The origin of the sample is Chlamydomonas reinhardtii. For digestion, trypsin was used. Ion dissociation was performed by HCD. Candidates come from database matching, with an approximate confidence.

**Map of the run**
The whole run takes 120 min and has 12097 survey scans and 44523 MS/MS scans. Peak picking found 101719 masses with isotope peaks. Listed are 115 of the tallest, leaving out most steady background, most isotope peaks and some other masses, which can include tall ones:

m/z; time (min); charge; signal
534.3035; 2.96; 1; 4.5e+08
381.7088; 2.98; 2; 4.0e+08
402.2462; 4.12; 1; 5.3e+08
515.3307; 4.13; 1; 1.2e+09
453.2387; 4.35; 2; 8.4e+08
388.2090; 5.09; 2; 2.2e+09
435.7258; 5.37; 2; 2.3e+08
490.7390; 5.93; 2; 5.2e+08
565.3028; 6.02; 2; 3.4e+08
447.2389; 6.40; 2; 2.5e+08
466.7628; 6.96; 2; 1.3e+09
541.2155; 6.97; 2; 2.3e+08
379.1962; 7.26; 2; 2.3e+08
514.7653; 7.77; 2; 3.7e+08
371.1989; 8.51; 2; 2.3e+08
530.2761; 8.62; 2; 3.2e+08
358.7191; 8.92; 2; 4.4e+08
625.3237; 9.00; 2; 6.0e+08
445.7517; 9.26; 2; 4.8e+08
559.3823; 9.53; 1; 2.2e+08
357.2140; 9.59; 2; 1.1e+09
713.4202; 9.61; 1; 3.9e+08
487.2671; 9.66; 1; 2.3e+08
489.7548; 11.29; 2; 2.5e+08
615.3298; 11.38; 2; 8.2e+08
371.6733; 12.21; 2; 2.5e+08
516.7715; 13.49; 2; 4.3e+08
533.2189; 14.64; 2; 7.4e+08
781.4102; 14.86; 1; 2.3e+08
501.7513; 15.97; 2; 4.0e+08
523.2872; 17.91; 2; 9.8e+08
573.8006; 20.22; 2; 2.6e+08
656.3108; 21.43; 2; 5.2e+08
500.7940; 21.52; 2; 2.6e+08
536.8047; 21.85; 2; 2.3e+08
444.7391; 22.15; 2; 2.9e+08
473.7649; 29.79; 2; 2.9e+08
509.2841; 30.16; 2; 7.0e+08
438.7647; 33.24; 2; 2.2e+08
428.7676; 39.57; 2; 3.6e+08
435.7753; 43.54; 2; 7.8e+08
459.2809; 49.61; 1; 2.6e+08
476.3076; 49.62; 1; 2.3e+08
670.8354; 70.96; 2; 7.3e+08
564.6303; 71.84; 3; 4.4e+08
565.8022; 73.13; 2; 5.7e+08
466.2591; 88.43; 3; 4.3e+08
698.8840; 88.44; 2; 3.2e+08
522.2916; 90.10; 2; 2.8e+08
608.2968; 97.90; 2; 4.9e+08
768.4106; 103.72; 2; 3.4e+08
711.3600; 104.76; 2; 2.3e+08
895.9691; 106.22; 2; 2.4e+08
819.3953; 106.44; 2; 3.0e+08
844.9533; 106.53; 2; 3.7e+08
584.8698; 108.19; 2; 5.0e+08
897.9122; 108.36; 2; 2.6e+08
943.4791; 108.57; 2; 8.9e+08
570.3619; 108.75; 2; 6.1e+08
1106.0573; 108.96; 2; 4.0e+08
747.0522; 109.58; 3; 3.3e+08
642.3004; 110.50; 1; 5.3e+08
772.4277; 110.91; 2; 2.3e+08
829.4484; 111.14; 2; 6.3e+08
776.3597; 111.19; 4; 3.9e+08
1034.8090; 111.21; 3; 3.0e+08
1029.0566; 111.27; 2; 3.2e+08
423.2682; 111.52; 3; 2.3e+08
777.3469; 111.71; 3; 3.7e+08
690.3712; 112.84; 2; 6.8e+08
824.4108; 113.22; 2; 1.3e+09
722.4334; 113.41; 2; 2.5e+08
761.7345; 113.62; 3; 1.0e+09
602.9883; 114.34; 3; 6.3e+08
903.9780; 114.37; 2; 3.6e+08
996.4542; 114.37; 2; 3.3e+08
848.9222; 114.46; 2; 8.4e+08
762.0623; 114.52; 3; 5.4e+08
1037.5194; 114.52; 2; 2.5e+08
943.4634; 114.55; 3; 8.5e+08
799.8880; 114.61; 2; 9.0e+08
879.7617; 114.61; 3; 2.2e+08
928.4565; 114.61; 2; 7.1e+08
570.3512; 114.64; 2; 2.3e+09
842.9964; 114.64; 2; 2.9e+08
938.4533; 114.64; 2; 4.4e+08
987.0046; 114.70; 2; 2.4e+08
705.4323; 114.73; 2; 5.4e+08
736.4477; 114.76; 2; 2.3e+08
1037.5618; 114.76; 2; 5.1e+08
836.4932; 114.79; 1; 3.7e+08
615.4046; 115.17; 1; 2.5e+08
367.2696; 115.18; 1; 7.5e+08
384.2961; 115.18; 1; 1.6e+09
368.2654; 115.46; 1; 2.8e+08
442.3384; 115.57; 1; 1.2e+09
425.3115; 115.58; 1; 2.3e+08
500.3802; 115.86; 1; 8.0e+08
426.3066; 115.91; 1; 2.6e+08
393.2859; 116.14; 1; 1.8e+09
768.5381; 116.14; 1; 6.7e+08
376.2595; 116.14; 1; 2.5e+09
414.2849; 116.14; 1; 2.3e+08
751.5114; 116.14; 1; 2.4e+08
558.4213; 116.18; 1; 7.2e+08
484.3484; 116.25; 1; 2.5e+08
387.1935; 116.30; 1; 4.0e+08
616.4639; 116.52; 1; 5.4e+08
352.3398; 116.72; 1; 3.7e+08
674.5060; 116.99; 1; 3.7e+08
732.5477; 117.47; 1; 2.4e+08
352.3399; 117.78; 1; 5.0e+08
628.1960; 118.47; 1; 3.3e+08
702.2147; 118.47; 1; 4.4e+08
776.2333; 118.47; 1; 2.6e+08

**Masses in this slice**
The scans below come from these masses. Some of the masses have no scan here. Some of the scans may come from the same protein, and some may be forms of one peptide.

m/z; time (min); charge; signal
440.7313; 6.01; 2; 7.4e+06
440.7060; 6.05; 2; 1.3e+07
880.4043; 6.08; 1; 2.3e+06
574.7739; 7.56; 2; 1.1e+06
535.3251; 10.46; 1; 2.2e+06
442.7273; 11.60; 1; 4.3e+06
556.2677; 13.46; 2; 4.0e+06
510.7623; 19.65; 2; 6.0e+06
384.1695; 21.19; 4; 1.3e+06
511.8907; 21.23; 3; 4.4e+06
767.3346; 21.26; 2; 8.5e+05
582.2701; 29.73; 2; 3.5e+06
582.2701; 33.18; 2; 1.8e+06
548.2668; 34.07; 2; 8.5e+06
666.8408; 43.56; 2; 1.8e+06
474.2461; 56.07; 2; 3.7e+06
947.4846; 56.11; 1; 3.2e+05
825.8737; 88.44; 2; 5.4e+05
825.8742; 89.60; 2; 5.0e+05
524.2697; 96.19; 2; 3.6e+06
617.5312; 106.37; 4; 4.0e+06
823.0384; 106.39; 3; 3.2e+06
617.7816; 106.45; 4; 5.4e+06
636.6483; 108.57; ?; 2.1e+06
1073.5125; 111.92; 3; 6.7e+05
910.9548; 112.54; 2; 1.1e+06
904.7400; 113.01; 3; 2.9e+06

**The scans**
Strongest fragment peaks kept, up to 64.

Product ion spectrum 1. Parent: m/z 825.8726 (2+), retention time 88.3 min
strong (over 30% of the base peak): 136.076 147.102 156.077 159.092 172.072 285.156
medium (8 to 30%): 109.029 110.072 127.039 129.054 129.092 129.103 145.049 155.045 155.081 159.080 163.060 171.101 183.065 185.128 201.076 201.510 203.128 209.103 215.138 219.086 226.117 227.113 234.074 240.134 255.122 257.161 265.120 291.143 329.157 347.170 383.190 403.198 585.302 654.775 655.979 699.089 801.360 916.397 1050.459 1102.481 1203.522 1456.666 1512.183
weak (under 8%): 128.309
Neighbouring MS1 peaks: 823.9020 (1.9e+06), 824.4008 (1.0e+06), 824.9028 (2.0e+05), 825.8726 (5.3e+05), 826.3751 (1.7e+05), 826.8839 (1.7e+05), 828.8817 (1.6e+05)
Ranking: {"GNLYTWDTDTGTVAH": 0.99}
From: Ion transport domain-containing protein (CHLRE_10g434600v5, A0A2K3DA34)
Matched peaks: 110.072 imm. H, 136.076 imm. Y, 155.045 b2-NH3, 156.077 y1, 159.092 imm. W, 172.072 b2, 209.103 y2-H2O, 227.113 y2, 257.161 a3, 265.120 int. YT, 285.156 b3, 585.302 y6, 801.360 y8, 916.397 y9, 1102.481 y10, 1203.522 y11

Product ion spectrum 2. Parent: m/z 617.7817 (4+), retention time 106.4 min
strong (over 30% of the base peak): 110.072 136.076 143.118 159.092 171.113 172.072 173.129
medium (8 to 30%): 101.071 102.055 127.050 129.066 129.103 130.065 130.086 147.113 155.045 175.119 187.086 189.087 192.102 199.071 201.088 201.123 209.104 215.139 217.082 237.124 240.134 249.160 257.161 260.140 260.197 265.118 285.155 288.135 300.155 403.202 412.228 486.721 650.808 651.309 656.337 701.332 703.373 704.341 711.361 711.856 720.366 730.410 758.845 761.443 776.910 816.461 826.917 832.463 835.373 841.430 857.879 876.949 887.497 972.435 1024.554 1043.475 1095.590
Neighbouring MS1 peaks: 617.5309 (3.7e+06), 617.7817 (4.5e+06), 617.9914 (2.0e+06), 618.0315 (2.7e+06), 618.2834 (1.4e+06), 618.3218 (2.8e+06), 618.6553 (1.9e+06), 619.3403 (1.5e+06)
Ranking: {"GNLYTWDTDTGTVAHMYEAGHK as its M+1 isotope": 0.99}
From: Ion transport domain-containing protein (CHLRE_10g434600v5, A0A2K3DA34)
Matched peaks: 102.055 imm. E, 110.072 imm. H, 129.103 y1-H2O, 130.086 y1-NH3, 136.076 imm. Y, 147.113 y1, 155.045 b2-NH3, 159.092 imm. W, 172.072 b2, 257.161 a3, 285.155 b3, 412.228 y4, 486.721 y8++, 650.808 y12++, 651.309 y12++ 13C, 701.332 y13++, 704.341 y6, 758.845 y14++, 835.373 y7, 857.879 y16-H2O++, 972.435 y8, 1043.475 y9

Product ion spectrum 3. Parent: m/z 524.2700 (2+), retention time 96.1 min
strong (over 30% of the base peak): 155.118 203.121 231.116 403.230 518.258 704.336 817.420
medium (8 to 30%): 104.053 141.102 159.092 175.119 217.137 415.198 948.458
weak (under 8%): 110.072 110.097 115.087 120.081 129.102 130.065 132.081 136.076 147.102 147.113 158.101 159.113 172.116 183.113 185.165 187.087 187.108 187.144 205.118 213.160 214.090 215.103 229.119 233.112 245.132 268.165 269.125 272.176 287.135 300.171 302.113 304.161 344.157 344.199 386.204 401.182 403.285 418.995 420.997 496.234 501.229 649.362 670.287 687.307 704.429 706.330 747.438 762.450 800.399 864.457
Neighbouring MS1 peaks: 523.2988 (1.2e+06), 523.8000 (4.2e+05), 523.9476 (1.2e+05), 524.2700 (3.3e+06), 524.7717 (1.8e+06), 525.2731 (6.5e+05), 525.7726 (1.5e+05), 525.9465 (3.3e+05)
Ranking: {"VMLWDVER": 0.99}
From: Ion transport domain-containing protein (CHLRE_10g434600v5, A0A2K3DA34)
Matched peaks: 104.053 imm. M, 159.092 imm. W, 175.119 y1, 187.108 int. DV-CO, 203.121 a2, 215.103 int. DV, 217.137 int. ML-CO, 229.119 int. VE, 231.116 b2, 245.132 int. ML, 272.176 int. LW-CO, 287.135 y2-NH3, 300.171 int. LW, 302.113 int. WD, 304.161 y2, 344.157 y5-NH3++, 344.199 b3, 386.204 y3-NH3, 401.182 int. WDV, 403.230 y3, 415.198 int. LWD, 501.229 y4-NH3, 518.258 y4, 687.307 y5-NH3, 704.336 y5, 800.399 y6-NH3, 817.420 y6, 948.458 y7

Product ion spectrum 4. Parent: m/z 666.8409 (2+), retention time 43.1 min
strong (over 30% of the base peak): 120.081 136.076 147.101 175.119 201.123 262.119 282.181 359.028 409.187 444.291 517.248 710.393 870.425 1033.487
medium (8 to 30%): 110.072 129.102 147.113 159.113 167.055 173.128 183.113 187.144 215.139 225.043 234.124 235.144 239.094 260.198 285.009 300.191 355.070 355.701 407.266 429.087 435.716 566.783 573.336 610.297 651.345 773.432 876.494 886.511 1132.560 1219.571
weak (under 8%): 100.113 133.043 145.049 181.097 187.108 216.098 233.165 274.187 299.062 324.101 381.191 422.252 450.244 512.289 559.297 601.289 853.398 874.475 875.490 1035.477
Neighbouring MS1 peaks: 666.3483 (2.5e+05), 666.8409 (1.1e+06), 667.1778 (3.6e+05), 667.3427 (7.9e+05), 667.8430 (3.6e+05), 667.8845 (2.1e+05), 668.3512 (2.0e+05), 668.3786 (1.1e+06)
Ranking: {"ISVYC(cam)HEGLVR": 0.99}
From: Ion transport domain-containing protein (CHLRE_10g434600v5, A0A2K3DA34)
Matched peaks: 110.072 imm. H, 133.043 imm. C(cam), 136.076 imm. Y, 159.113 int. SV-CO, 173.128 a2, 175.119 y1, 183.113 b2-H2O, 187.108 int. SV, 201.123 b2, 274.187 y2, 282.181 b3-H2O, 300.191 b3, 324.101 int. YC(cam), 355.701 y6++, 435.716 y7++, 444.291 y4, 517.248 y8++, 566.783 y9++, 573.336 y5, 601.289 y10-H2O++, 610.297 y10++, 710.393 y6, 853.398 y7-NH3, 870.425 y7, 1033.487 y8, 1132.560 y9

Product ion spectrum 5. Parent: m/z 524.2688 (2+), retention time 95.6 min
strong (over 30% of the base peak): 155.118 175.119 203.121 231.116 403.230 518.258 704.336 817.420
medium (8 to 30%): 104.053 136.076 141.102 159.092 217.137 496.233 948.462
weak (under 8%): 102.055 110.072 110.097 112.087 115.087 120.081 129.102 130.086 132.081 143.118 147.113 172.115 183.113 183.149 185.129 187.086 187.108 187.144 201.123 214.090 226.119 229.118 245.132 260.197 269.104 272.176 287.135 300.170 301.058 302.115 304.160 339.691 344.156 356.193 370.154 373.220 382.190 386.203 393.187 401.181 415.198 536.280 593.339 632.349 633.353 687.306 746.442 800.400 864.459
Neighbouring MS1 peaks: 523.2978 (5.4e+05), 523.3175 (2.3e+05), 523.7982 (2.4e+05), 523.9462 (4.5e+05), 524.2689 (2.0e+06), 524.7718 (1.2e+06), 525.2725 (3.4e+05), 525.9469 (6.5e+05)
The same precursor as scan 3. Shared peaks include scan 3's b2, y1, y2, y3, y4, y5, y6 and y7.
Ranking: {"VMLWDVER": 0.99}
From: Ion transport domain-containing protein (CHLRE_10g434600v5, A0A2K3DA34)
Matched peaks: 102.055 imm. E, 104.053 imm. M, 112.087 imm. R-NH3, 159.092 imm. W, 175.119 y1, 201.123 int. VE-CO, 203.121 a2, 217.137 int. ML-CO, 229.118 int. VE, 231.116 b2, 245.132 int. ML, 272.176 int. LW-CO, 287.135 y2-NH3, 300.170 int. LW, 302.115 int. WD, 304.160 y2, 344.156 y5-NH3++, 386.203 y3-NH3, 401.181 int. WDV, 403.230 y3, 415.198 int. LWD, 518.258 y4, 687.306 y5-NH3, 704.336 y5, 800.400 y6-NH3, 817.420 y6, 948.462 y7

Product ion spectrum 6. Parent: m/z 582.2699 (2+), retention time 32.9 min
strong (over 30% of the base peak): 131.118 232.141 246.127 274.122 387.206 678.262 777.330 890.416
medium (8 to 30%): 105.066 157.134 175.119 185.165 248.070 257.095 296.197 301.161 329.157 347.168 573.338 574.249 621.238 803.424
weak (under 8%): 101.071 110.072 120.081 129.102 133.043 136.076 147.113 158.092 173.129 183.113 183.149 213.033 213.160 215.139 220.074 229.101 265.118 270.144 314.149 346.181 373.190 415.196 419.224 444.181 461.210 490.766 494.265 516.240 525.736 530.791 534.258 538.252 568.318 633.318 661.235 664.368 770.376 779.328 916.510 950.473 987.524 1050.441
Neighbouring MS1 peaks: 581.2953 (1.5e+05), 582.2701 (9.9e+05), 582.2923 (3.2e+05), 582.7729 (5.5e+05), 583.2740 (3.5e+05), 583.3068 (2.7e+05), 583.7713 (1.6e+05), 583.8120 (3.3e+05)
Ranking: {"LC(cam)LVGC(cam)NN(deam)GR": 0.95}
From: Ion transport domain-containing protein (CHLRE_10g434600v5, A0A2K3DA34)
Matched peaks: 133.043 imm. C(cam), 158.092 y1-NH3, 175.119 y1, 185.165 int. LV-CO, 213.160 int. LV, 232.141 y2, 246.127 a2, 274.122 b2, 329.157 y3-H2O, 347.168 y3, 373.190 int. C(cam)LV, 387.206 b3, 444.181 y4-NH3, 461.210 y4, 621.238 y5, 661.235 y6-NH3, 678.262 y6, 777.330 y7, 890.416 y8, 1050.441 y9

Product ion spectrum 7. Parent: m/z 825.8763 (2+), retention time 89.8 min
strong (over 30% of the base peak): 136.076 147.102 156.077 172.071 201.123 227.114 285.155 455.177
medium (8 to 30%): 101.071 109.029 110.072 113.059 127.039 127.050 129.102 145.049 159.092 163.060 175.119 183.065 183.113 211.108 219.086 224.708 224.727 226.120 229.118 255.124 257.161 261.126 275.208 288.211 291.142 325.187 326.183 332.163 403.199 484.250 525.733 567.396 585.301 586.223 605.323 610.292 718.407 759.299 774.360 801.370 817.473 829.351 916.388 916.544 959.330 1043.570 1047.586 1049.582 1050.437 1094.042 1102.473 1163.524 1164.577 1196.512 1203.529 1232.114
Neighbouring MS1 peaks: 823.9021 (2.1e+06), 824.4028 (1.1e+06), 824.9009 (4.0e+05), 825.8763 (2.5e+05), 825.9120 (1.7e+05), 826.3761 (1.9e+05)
The same precursor as scan 1, but 2 min later. Shared peaks include that scan's b3, y1, y2, y6, y8, y9, y10 and y11.
Ranking: {"GNLYTWDTDTGTVAH": 0.99}
From: Ion transport domain-containing protein (CHLRE_10g434600v5, A0A2K3DA34)
Matched peaks: 110.072 imm. H, 136.076 imm. Y, 156.077 y1, 159.092 imm. W, 172.071 b2, 227.114 y2, 257.161 a3, 285.155 b3, 326.183 y3, 484.250 y5, 585.301 y6, 801.370 y8, 916.388 y9, 1102.473 y10, 1203.529 y11

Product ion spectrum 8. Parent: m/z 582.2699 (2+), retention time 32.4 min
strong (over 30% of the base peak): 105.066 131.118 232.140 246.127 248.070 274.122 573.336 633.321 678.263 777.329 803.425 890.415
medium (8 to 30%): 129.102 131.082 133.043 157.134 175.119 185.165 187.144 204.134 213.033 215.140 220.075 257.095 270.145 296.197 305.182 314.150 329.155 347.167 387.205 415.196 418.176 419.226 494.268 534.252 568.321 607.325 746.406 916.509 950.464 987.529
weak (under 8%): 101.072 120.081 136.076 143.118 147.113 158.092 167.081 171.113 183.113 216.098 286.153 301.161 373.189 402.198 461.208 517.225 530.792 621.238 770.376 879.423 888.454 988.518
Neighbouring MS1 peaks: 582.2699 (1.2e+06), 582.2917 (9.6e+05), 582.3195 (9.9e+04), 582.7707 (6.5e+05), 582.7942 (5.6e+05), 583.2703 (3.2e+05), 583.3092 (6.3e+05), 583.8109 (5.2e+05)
The same precursor as scan 6. The peaks in common include that scan's y1, y2, y3, y4, y5, y6, y7 and y8.
Ranking: {"LC(cam)LVGC(cam)NN(deam)GR": 0.98}
From: Ion transport domain-containing protein (CHLRE_10g434600v5, A0A2K3DA34)
Matched peaks: 133.043 imm. C(cam), 158.092 y1-NH3, 175.119 y1, 232.140 y2, 246.127 a2, 274.122 b2, 329.155 y3-H2O, 347.167 y3, 373.189 int. C(cam)LV, 387.205 b3, 461.208 y4, 621.238 y5, 678.263 y6, 777.329 y7, 890.415 y8

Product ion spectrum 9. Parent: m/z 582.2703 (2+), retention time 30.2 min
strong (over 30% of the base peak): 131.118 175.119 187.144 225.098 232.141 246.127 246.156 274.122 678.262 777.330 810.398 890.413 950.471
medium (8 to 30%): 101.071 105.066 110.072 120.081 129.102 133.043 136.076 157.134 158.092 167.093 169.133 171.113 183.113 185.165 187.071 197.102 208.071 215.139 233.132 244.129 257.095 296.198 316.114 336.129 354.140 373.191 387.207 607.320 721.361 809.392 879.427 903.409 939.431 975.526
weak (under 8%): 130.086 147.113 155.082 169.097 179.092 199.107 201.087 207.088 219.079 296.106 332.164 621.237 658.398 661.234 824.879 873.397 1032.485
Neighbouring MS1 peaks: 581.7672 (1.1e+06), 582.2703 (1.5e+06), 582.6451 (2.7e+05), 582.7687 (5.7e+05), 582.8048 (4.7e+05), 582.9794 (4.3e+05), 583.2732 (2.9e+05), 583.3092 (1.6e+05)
The same precursor as scan 6, but 3 min earlier. Recurring here: that scan's b2, b3, y1, y2, y5, y6, y7 and y8.
Ranking: {"LC(cam)LVGC(cam)NN(deam)GR": 0.98}
From: Ion transport domain-containing protein (CHLRE_10g434600v5, A0A2K3DA34)
Matched peaks: 133.043 imm. C(cam), 158.092 y1-NH3, 175.119 y1, 232.141 y2, 246.127 a2, 274.122 b2, 373.191 int. C(cam)LV, 387.207 b3, 621.237 y5, 661.234 y6-NH3, 678.262 y6, 777.330 y7, 890.413 y8

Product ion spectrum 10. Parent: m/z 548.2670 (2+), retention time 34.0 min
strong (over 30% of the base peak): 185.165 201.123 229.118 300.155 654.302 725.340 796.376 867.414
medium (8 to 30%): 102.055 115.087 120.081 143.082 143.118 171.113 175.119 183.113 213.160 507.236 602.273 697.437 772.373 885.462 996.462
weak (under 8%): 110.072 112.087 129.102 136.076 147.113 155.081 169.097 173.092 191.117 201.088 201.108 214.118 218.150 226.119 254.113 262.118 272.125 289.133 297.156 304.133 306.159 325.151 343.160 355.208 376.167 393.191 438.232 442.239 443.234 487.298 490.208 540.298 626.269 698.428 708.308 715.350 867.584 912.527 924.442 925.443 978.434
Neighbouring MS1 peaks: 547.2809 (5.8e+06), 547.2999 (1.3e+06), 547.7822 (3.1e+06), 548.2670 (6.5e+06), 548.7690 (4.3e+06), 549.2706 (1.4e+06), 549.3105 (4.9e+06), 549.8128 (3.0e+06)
Ranking: {"VEAAAFNSMR": 0.99}
From: Ion transport domain-containing protein (CHLRE_10g434600v5, A0A2K3DA34)
Matched peaks: 102.055 imm. E, 112.087 imm. R-NH3, 115.087 int. AA-CO, 120.081 imm. F, 143.082 int. AA, 173.092 int. EA-CO, 175.119 y1, 201.088 int. EA, 201.123 a2, 214.118 int. AAA, 229.118 b2, 254.113 int. EAA-H2O, 262.118 int. FN, 272.125 int. EAA, 289.133 y2-NH3, 300.155 b3, 306.159 y2, 343.160 int. EAAA, 376.167 y3-NH3, 393.191 y3, 490.208 y4-NH3, 507.236 y4, 654.302 y5, 708.308 y6-NH3, 725.340 y6, 796.376 y7, 867.414 y8, 996.462 y9

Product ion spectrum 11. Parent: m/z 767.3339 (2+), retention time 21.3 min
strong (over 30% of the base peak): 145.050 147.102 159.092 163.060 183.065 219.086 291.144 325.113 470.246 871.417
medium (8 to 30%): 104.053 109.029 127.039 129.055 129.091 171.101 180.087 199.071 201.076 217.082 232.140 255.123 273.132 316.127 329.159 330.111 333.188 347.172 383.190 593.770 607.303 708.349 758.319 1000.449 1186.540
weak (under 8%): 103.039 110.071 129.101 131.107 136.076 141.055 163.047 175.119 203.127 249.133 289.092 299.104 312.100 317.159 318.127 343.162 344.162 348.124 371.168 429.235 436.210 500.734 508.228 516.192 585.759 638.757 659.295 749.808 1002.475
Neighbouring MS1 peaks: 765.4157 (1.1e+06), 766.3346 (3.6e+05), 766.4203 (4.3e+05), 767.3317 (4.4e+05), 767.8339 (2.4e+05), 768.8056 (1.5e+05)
Ranking: {"ESMWEYTHHTGR": 0.99}
From: Ion transport domain-containing protein (CHLRE_10g434600v5, A0A2K3DA34)
Matched peaks: 104.053 imm. M, 110.071 imm. H, 136.076 imm. Y, 159.092 imm. W, 175.119 y1, 199.071 b2-H2O, 217.082 b2, 232.140 y2, 330.111 b3-H2O, 333.188 y3, 348.124 b3, 436.210 y7++, 470.246 y4, 500.734 y8++, 516.192 b4-H2O, 593.770 y9++, 607.303 y5, 659.295 y10++, 708.349 y6, 758.319 prec-H2O++, 871.417 y7, 1000.449 y8, 1186.540 y9

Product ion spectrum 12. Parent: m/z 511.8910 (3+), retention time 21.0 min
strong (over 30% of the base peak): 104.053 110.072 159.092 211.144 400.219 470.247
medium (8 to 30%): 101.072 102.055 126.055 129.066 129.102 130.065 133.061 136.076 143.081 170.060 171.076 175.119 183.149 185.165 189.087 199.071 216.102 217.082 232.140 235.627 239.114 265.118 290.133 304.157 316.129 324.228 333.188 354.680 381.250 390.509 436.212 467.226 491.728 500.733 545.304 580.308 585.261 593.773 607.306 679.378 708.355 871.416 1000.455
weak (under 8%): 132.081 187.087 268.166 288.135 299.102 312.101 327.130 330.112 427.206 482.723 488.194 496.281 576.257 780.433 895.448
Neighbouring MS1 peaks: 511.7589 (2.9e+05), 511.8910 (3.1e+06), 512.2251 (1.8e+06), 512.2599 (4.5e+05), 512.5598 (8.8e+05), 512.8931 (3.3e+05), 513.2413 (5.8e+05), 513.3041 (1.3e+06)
The same neutral mass as scan 11, in a different charge state and at about the same time. The peaks in common include that scan's y4, y5, y6, y7, y7++, y8, y8++ and y9++.
Ranking: {"ESMWEYTHHTGR": 0.99}
From: Ion transport domain-containing protein (CHLRE_10g434600v5, A0A2K3DA34)
Matched peaks: 102.055 a1, 104.053 imm. M, 110.072 imm. H, 136.076 imm. Y, 159.092 imm. W, 175.119 y1, 189.087 a2, 199.071 b2-H2O, 217.082 b2, 232.140 y2, 235.627 y4++, 239.114 int. TH, 265.118 int. YT, 288.135 int. WE-CO, 304.157 y5++, 316.129 int. WE, 330.112 b3-H2O, 333.188 y3, 354.680 y6++, 427.206 y7-H2O++, 436.212 y7++, 470.247 y4, 491.728 y8-H2O++, 500.733 y8++, 585.261 y9-NH3++, 593.773 y9++, 607.306 y5, 708.355 y6, 871.416 y7, 1000.455 y8

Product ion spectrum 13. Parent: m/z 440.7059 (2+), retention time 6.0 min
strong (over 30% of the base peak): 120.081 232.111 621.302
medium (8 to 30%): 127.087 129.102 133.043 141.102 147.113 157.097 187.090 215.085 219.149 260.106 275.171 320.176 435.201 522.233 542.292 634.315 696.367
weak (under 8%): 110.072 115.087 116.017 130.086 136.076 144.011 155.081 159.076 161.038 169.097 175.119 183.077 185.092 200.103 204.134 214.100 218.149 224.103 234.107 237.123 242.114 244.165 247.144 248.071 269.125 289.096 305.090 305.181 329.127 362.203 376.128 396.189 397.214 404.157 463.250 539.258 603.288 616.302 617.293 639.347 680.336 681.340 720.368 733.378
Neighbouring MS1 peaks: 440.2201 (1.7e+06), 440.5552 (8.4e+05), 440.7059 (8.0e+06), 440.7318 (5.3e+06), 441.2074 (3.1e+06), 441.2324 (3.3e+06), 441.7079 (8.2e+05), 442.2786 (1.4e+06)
Ranking: {"C(cam)VVSC(cam)GAK": 0.99}
From: Ion transport domain-containing protein (CHLRE_10g434600v5, A0A2K3DA34)
Matched peaks: 129.102 y1-H2O, 130.086 y1-NH3, 133.043 a1, 147.113 y1, 218.149 y2, 232.111 a2, 248.071 int. SC(cam), 260.106 b2, 275.171 y3, 289.096 int. C(cam)GA, 305.090 int. SC(cam)G, 376.128 int. SC(cam)GA, 404.157 int. VSC(cam)G, 435.201 y4, 522.233 y5, 603.288 y6-H2O, 621.302 y6, 720.368 y7

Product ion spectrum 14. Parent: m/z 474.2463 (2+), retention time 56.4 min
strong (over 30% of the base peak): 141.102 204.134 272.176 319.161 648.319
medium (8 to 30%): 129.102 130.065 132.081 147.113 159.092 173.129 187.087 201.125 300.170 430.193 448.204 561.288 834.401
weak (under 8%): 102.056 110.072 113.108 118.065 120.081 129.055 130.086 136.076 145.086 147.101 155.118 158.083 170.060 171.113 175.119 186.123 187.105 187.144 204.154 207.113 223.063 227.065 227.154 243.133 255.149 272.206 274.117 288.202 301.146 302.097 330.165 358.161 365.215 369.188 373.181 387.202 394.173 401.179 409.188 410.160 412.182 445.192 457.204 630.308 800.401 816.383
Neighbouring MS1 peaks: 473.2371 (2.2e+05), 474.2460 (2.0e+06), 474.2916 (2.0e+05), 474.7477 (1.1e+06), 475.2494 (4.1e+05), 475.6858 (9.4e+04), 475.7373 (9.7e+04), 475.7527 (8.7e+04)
Ranking: {"LWSLEDGK": 0.99}
From: Ion transport domain-containing protein (CHLRE_10g434600v5, A0A2K3DA34)
Matched peaks: 102.056 imm. E, 129.102 y1-H2O, 130.086 y1-NH3, 147.113 y1, 159.092 imm. W, 173.129 int. SL-CO, 186.123 y2-H2O, 187.105 y2-NH3, 201.125 int. SL, 204.134 y2, 243.133 int. LE, 272.176 a2, 274.117 int. WS, 300.170 b2, 302.097 int. EDG, 319.161 y3, 330.165 int. SLE, 358.161 int. LED, 369.188 b3-H2O, 387.202 b3, 409.188 y7-NH3++, 430.193 y4-H2O, 445.192 int. SLED, 448.204 y4, 561.288 y5, 630.308 y6-H2O, 648.319 y6, 816.383 y7-H2O, 834.401 y7

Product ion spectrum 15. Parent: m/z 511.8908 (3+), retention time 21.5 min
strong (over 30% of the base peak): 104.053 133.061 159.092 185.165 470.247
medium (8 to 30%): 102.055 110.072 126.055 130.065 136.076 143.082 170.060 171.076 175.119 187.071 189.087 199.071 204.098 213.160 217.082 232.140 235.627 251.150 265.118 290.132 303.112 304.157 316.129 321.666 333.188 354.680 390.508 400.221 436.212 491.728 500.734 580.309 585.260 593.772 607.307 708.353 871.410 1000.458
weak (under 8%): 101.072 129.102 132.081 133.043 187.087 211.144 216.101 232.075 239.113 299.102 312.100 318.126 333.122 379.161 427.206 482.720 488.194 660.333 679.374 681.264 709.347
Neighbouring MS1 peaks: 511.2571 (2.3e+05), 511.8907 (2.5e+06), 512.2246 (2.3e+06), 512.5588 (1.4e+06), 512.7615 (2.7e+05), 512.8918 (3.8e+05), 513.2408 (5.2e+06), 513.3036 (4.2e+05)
The same precursor as scan 12. The peaks in common include that scan's y5++, y6, y6++, y7, y7++, y8, y8++ and y9++.
Ranking: {"ESMWEYTHHTGR": 0.99}
From: Ion transport domain-containing protein (CHLRE_10g434600v5, A0A2K3DA34)
Matched peaks: 102.055 a1, 104.053 imm. M, 110.072 imm. H, 136.076 imm. Y, 159.092 imm. W, 175.119 y1, 189.087 a2, 199.071 b2-H2O, 217.082 b2, 232.140 y2, 235.627 y4++, 239.113 int. TH, 265.118 int. YT, 290.132 int. MW-CO, 304.157 y5++, 316.129 int. WE, 318.126 int. MW, 333.188 y3, 354.680 y6++, 427.206 y7-H2O++, 436.212 y7++, 470.247 y4, 491.728 y8-H2O++, 500.734 y8++, 585.260 y9-NH3++, 593.772 y9++, 607.307 y5, 708.353 y6, 871.410 y7, 1000.458 y8

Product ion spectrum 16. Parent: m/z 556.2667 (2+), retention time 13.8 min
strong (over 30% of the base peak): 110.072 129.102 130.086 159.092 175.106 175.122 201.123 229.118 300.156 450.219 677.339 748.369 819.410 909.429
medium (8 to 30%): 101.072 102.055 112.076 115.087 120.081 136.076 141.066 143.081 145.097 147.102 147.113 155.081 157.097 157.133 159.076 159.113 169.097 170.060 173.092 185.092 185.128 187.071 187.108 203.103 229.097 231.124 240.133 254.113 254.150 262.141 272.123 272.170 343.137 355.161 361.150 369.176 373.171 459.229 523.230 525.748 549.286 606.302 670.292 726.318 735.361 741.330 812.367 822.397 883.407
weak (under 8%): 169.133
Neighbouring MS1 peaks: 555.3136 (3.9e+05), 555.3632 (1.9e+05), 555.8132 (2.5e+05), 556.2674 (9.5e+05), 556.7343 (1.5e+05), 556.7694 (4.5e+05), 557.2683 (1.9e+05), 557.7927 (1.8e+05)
Against scan 10, this peptide measures about 16.00 Da heavier. The peaks in common include that scan's b2, b3 and y1. Shifted by that mass: scan 10's y4 to 523.230, y5 to 670.292, y6 to 741.330, y7 to 812.367, y8 to 883.407.
Ranking: {"VEAAAFNSM(ox)R": 0.99}
From: Ion transport domain-containing protein (CHLRE_10g434600v5, A0A2K3DA34)
Matched peaks: 102.055 imm. E, 120.081 imm. F, 175.122 y1, 201.123 a2, 229.118 b2, 254.113 int. EAA-H2O, 272.123 int. EAA, 300.156 b3, 459.229 y4-CH4SO, 523.230 y4, 606.302 y5-CH4SO, 670.292 y5, 677.339 y6-CH4SO, 741.330 y6, 748.369 y7-CH4SO, 812.367 y7, 819.410 y8-CH4SO, 883.407 y8

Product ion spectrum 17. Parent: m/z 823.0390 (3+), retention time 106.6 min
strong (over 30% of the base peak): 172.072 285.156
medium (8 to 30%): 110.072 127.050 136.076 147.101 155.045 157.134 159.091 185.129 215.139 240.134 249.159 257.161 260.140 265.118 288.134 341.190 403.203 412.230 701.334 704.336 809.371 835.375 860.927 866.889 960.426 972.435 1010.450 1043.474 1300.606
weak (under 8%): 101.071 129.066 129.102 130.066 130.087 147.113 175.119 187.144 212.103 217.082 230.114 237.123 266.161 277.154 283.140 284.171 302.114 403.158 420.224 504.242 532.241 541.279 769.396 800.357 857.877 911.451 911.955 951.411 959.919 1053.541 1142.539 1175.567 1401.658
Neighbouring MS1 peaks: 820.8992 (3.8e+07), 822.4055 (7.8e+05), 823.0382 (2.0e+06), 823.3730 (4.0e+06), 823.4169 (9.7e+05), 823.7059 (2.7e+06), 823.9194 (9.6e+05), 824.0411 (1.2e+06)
Relative to scan 7, the neutral mass is about 816.36 Da heavier. Recurring here: that scan's b2 and b3. Shifted by that mass: scan 7's y1 to 972.435 (y8 here), y2 to 1043.474 (y9 here), y3 to 1142.539 (y10 here), y5 to 1300.606 (y12 here), y6 to 1401.658 (y13 here).
Ranking: {"GNLYTWDTDTGTVAHMYEAGHK": 0.99}
From: Ion transport domain-containing protein (CHLRE_10g434600v5, A0A2K3DA34)
Matched peaks: 101.071 int. AG-CO, 110.072 imm. H, 129.066 int. AG, 129.102 y1-H2O, 130.087 y1-NH3, 136.076 imm. Y, 147.113 y1, 155.045 b2-NH3, 159.091 imm. W, 172.072 b2, 217.082 int. DT, 237.123 int. YT-CO, 249.159 int. LY-CO, 257.161 a3, 260.140 int. TW-CO, 265.118 int. YT, 266.161 y2-H2O, 277.154 int. LY, 284.171 y2, 285.156 b3, 288.134 int. TW, 302.114 int. WD, 341.190 y3, 412.230 y4, 532.241 b5-NH3, 541.279 y5, 701.334 y13++, 704.336 y6, 800.357 y15-H2O++, 809.371 y15++, 835.375 y7, 857.877 y16-H2O++, 866.889 y16++, 951.411 b8, 959.919 y17++, 960.426 y17++ 13C, 972.435 y8, 1010.450 y18++, 1043.474 y9, 1142.539 y10, 1300.606 y12, 1401.658 y13

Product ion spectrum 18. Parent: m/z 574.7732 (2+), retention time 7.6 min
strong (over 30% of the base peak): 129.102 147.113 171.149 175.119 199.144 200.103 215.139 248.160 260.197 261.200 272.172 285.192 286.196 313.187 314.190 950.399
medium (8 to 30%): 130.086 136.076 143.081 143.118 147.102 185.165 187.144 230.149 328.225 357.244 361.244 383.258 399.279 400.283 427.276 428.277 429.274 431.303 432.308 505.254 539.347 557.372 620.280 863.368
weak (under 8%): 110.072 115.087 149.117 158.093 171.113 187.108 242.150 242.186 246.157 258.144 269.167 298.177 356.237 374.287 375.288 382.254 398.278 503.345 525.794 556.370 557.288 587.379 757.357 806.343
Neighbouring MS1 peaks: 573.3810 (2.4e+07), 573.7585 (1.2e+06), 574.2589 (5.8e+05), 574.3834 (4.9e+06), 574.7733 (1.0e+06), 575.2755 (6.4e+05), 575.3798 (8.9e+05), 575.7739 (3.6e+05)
Ranking: {"VVSGGEDC(cam)AVR": 0.99}
From: Ion transport domain-containing protein (CHLRE_10g434600v5, A0A2K3DA34)
Matched peaks: 158.093 y1-NH3, 171.149 a2, 175.119 y1, 199.144 b2, 505.254 y4, 620.280 y5, 806.343 y7, 863.368 y8, 950.399 y9

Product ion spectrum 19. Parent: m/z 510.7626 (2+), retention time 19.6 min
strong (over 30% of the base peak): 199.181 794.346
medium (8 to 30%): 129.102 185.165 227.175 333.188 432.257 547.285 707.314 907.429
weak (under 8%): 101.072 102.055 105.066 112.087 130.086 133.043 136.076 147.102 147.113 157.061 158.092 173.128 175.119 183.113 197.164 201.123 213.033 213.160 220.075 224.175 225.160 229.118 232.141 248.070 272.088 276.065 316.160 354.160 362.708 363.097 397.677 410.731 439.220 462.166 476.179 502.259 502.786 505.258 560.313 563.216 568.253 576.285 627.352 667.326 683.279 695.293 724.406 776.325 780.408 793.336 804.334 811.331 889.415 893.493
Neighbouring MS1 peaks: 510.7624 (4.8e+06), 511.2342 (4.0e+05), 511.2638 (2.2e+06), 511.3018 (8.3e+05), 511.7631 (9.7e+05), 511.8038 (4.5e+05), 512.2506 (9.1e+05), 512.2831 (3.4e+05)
Ranking: {"ILSC(cam)DVTGR": 0.99}
From: Ion transport domain-containing protein (CHLRE_10g434600v5, A0A2K3DA34)
Matched peaks: 112.087 imm. R-NH3, 133.043 imm. C(cam), 158.092 y1-NH3, 173.128 int. LS-CO, 175.119 y1, 183.113 int. LS-H2O, 199.181 a2, 201.123 int. LS, 220.075 int. SC(cam)-CO, 227.175 b2, 232.141 y2, 248.070 int. SC(cam), 276.065 int. C(cam)D, 316.160 y3-NH3, 333.188 y3, 354.160 y6++, 363.097 int. SC(cam)D, 397.677 y7++, 432.257 y4, 462.166 int. SC(cam)DV, 476.179 int. LSC(cam)D, 547.285 y5, 707.314 y6, 794.346 y7, 889.415 y8-H2O, 907.429 y8
Likely interfering peptide: KLIVEYEK, 2+, precursor 511.30. Ions: 147.113 y1, 439.220 y3, 667.326 y5, 780.408 y6, 893.493 y7

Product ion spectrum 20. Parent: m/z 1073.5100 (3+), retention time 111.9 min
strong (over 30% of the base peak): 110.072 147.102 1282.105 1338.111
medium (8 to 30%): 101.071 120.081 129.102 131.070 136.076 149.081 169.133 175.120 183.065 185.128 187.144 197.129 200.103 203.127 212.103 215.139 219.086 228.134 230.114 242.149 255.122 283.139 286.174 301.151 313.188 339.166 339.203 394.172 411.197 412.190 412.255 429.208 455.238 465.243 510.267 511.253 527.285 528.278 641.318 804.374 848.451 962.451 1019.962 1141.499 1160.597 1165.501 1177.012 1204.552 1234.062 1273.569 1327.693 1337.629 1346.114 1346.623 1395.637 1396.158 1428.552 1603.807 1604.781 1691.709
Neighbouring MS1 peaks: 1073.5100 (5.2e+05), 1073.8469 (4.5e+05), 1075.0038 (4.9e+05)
Ranking: {"AGATQVQPLAGADDFFGRPDMMAGNSVTHTR": 0.90}
From: Ion transport domain-containing protein (CHLRE_10g434600v5, A0A2K3DA34)
Matched peaks: 101.071 a2, 110.072 imm. H, 120.081 imm. F, 175.120 y1, 185.128 int. LA, 200.103 b3, 212.103 int. TQ-H2O, 228.134 int. QV, 230.114 int. TQ, 242.149 int. LAG, 283.139 b4-H2O, 301.151 b4, 313.188 int. LAGA, 339.203 int. QPL, 411.197 b5-H2O, 412.190 b5-NH3, 429.208 b5, 510.267 b6-H2O, 511.253 b6-NH3, 528.278 b6, 848.451 b9-H2O, 962.451 y17++, 1019.962 y18++, 1141.499 y21++, 1177.012 y22++, 1204.552 y11, 1273.569 y24-NH3++, 1282.105 y24++, 1337.629 y25-NH3++, 1346.114 y25++, 1346.623 y25++ 13C, 1395.637 y26++

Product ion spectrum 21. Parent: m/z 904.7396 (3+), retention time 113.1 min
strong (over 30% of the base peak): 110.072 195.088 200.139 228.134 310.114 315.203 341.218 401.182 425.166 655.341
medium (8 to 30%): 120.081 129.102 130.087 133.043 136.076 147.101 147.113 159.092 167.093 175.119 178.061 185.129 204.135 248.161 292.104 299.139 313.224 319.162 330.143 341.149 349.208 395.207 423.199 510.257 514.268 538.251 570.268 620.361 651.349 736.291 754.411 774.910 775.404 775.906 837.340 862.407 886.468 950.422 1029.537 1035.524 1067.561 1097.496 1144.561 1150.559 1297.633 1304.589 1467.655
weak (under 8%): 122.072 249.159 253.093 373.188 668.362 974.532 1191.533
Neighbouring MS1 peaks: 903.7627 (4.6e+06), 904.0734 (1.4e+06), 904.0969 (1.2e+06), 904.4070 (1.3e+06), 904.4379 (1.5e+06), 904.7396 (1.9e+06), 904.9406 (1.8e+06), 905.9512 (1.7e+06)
Ranking: {"GHDIFWVGSHDNTFFITC(cam)QEDGK as its M+2 isotope": 0.80, "GHDIFWVGSHDN(deam)TFFITC(cam)QEDGK as its M+1 isotope": 0.15}
A deamidated peptide is hard to tell from a heavier isotope of the unmodified one.
From: Ion transport domain-containing protein (CHLRE_10g434600v5, A0A2K3DA34)
Matched peaks, assuming the first: 110.072 imm. H, 120.081 imm. F, 129.102 y1-H2O, 130.087 y1-NH3, 133.043 imm. C(cam), 147.113 y1, 159.092 imm. W, 167.093 a2, 195.088 b2, 204.135 y2, 292.104 b3-H2O, 310.114 b3, 319.162 y3, 395.207 a4, 423.199 b4, 570.268 b5, 736.291 y6, 837.340 y7, 950.422 y8, 1097.496 y9

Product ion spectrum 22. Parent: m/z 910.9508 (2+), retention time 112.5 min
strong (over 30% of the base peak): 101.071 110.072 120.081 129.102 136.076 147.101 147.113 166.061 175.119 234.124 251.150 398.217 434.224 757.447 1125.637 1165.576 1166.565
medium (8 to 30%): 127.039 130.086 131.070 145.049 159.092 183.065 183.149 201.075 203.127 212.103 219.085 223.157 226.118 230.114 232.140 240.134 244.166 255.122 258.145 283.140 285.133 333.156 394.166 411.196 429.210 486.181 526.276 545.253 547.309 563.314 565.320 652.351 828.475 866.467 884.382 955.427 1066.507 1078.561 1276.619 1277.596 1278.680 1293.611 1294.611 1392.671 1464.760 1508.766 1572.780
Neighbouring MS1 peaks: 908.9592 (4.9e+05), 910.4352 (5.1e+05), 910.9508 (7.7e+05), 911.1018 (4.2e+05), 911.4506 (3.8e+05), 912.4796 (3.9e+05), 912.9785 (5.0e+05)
Ranking: {"AGATQVQPLAGADDFFGR": 0.90}
From: Ion transport domain-containing protein (CHLRE_10g434600v5, A0A2K3DA34)
Matched peaks: 101.071 a2, 120.081 imm. F, 175.119 y1, 212.103 int. GAT-H2O, 230.114 int. GAT, 232.140 y2, 283.140 b4-H2O, 411.196 b5-H2O, 429.210 b5, 526.276 y4, 866.467 b9, 884.382 y8, 955.427 y9, 1165.576 y11, 1276.619 y12-NH3, 1277.596 b14-H2O, 1293.611 y12, 1294.611 y12 13C, 1392.671 y13

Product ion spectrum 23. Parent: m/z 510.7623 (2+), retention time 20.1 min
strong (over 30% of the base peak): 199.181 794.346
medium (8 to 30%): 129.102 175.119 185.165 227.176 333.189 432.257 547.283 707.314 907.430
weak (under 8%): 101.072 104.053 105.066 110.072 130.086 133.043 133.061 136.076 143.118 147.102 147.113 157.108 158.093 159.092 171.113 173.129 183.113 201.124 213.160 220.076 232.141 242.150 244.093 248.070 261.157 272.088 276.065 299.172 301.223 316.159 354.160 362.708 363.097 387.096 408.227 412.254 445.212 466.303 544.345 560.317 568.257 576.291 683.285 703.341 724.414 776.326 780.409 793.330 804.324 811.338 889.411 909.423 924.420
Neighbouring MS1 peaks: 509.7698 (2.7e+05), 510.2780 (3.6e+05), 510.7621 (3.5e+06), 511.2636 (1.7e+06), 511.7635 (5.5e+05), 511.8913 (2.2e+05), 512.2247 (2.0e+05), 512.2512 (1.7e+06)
Same precursor as scan 19. Recurring here: that scan's y2, y3, y4, y5, y6, y6++, y7 and y8.
Ranking: {"ILSC(cam)DVTGR": 0.99}
From: Ion transport domain-containing protein (CHLRE_10g434600v5, A0A2K3DA34)
Matched peaks: 133.043 imm. C(cam), 157.108 y1-H2O, 158.093 y1-NH3, 173.129 int. LS-CO, 175.119 y1, 183.113 int. LS-H2O, 199.181 a2, 201.124 int. LS, 220.076 int. SC(cam)-CO, 227.176 b2, 232.141 y2, 248.070 int. SC(cam), 276.065 int. C(cam)D, 316.159 y3-NH3, 333.189 y3, 354.160 y6++, 363.097 int. SC(cam)D, 432.257 y4, 445.212 y8-H2O++, 547.283 y5, 707.314 y6, 794.346 y7, 889.411 y8-H2O, 907.430 y8

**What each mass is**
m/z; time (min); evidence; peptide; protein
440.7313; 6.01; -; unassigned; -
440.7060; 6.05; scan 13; C(cam)VVSC(cam)GAK; Ion transport domain-containing protein (A0A2K3DA34)
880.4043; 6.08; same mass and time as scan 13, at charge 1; C(cam)VVSC(cam)GAK; Ion transport domain-containing protein (A0A2K3DA34)
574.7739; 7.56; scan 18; VVSGGEDC(cam)AVR; Ion transport domain-containing protein (A0A2K3DA34)
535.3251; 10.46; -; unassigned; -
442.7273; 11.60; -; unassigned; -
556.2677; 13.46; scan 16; VEAAAFNSM(ox)R; Ion transport domain-containing protein (A0A2K3DA34)
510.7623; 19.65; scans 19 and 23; ILSC(cam)DVTGR; Ion transport domain-containing protein (A0A2K3DA34)
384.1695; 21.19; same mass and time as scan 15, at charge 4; ESMWEYTHHTGR; Ion transport domain-containing protein (A0A2K3DA34)
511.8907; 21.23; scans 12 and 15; ESMWEYTHHTGR; Ion transport domain-containing protein (A0A2K3DA34)
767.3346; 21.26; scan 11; ESMWEYTHHTGR; Ion transport domain-containing protein (A0A2K3DA34)
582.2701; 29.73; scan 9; LC(cam)LVGC(cam)NN(deam)GR; Ion transport domain-containing protein (A0A2K3DA34)
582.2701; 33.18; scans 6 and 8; LC(cam)LVGC(cam)NN(deam)GR; Ion transport domain-containing protein (A0A2K3DA34)
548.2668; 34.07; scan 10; VEAAAFNSMR; Ion transport domain-containing protein (A0A2K3DA34)
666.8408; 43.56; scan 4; ISVYC(cam)HEGLVR; Ion transport domain-containing protein (A0A2K3DA34)
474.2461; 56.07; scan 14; LWSLEDGK; Ion transport domain-containing protein (A0A2K3DA34)
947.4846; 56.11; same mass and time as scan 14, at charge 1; LWSLEDGK; Ion transport domain-containing protein (A0A2K3DA34)
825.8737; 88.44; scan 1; GNLYTWDTDTGTVAH; Ion transport domain-containing protein (A0A2K3DA34)
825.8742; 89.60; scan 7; GNLYTWDTDTGTVAH; Ion transport domain-containing protein (A0A2K3DA34)
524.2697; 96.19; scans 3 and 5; VMLWDVER; Ion transport domain-containing protein (A0A2K3DA34)
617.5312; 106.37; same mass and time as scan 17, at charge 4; GNLYTWDTDTGTVAHMYEAGHK; Ion transport domain-containing protein (A0A2K3DA34)
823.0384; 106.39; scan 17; GNLYTWDTDTGTVAHMYEAGHK; Ion transport domain-containing protein (A0A2K3DA34)
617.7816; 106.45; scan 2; GNLYTWDTDTGTVAHMYEAGHK as its M+1 isotope; Ion transport domain-containing protein (A0A2K3DA34)
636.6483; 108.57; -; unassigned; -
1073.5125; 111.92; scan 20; AGATQVQPLAGADDFFGRPDMMAGNSVTHTR; Ion transport domain-containing protein (A0A2K3DA34)
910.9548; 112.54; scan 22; AGATQVQPLAGADDFFGR; Ion transport domain-containing protein (A0A2K3DA34)
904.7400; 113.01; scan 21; GHDIFWVGSHDNTFFITC(cam)QEDGK as its M+2 isotope (uncertain); Ion transport domain-containing protein (A0A2K3DA34)

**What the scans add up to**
- Scans 1, 2, 3, 4, 5, 6, 7, 8, 9, 10, 11, 12, 13, 14, 15, 16, 17, 18, 19, 20, 21, 22 and 23: 14 peptides of Ion transport domain-containing protein (CHLRE_10g434600v5, A0A2K3DA34). These scans cover residues 5-35, 95-117, 158-179, 196-203, 267-277, 330-348, 372-380, 413-430 and 432-453 of its 1857 residues.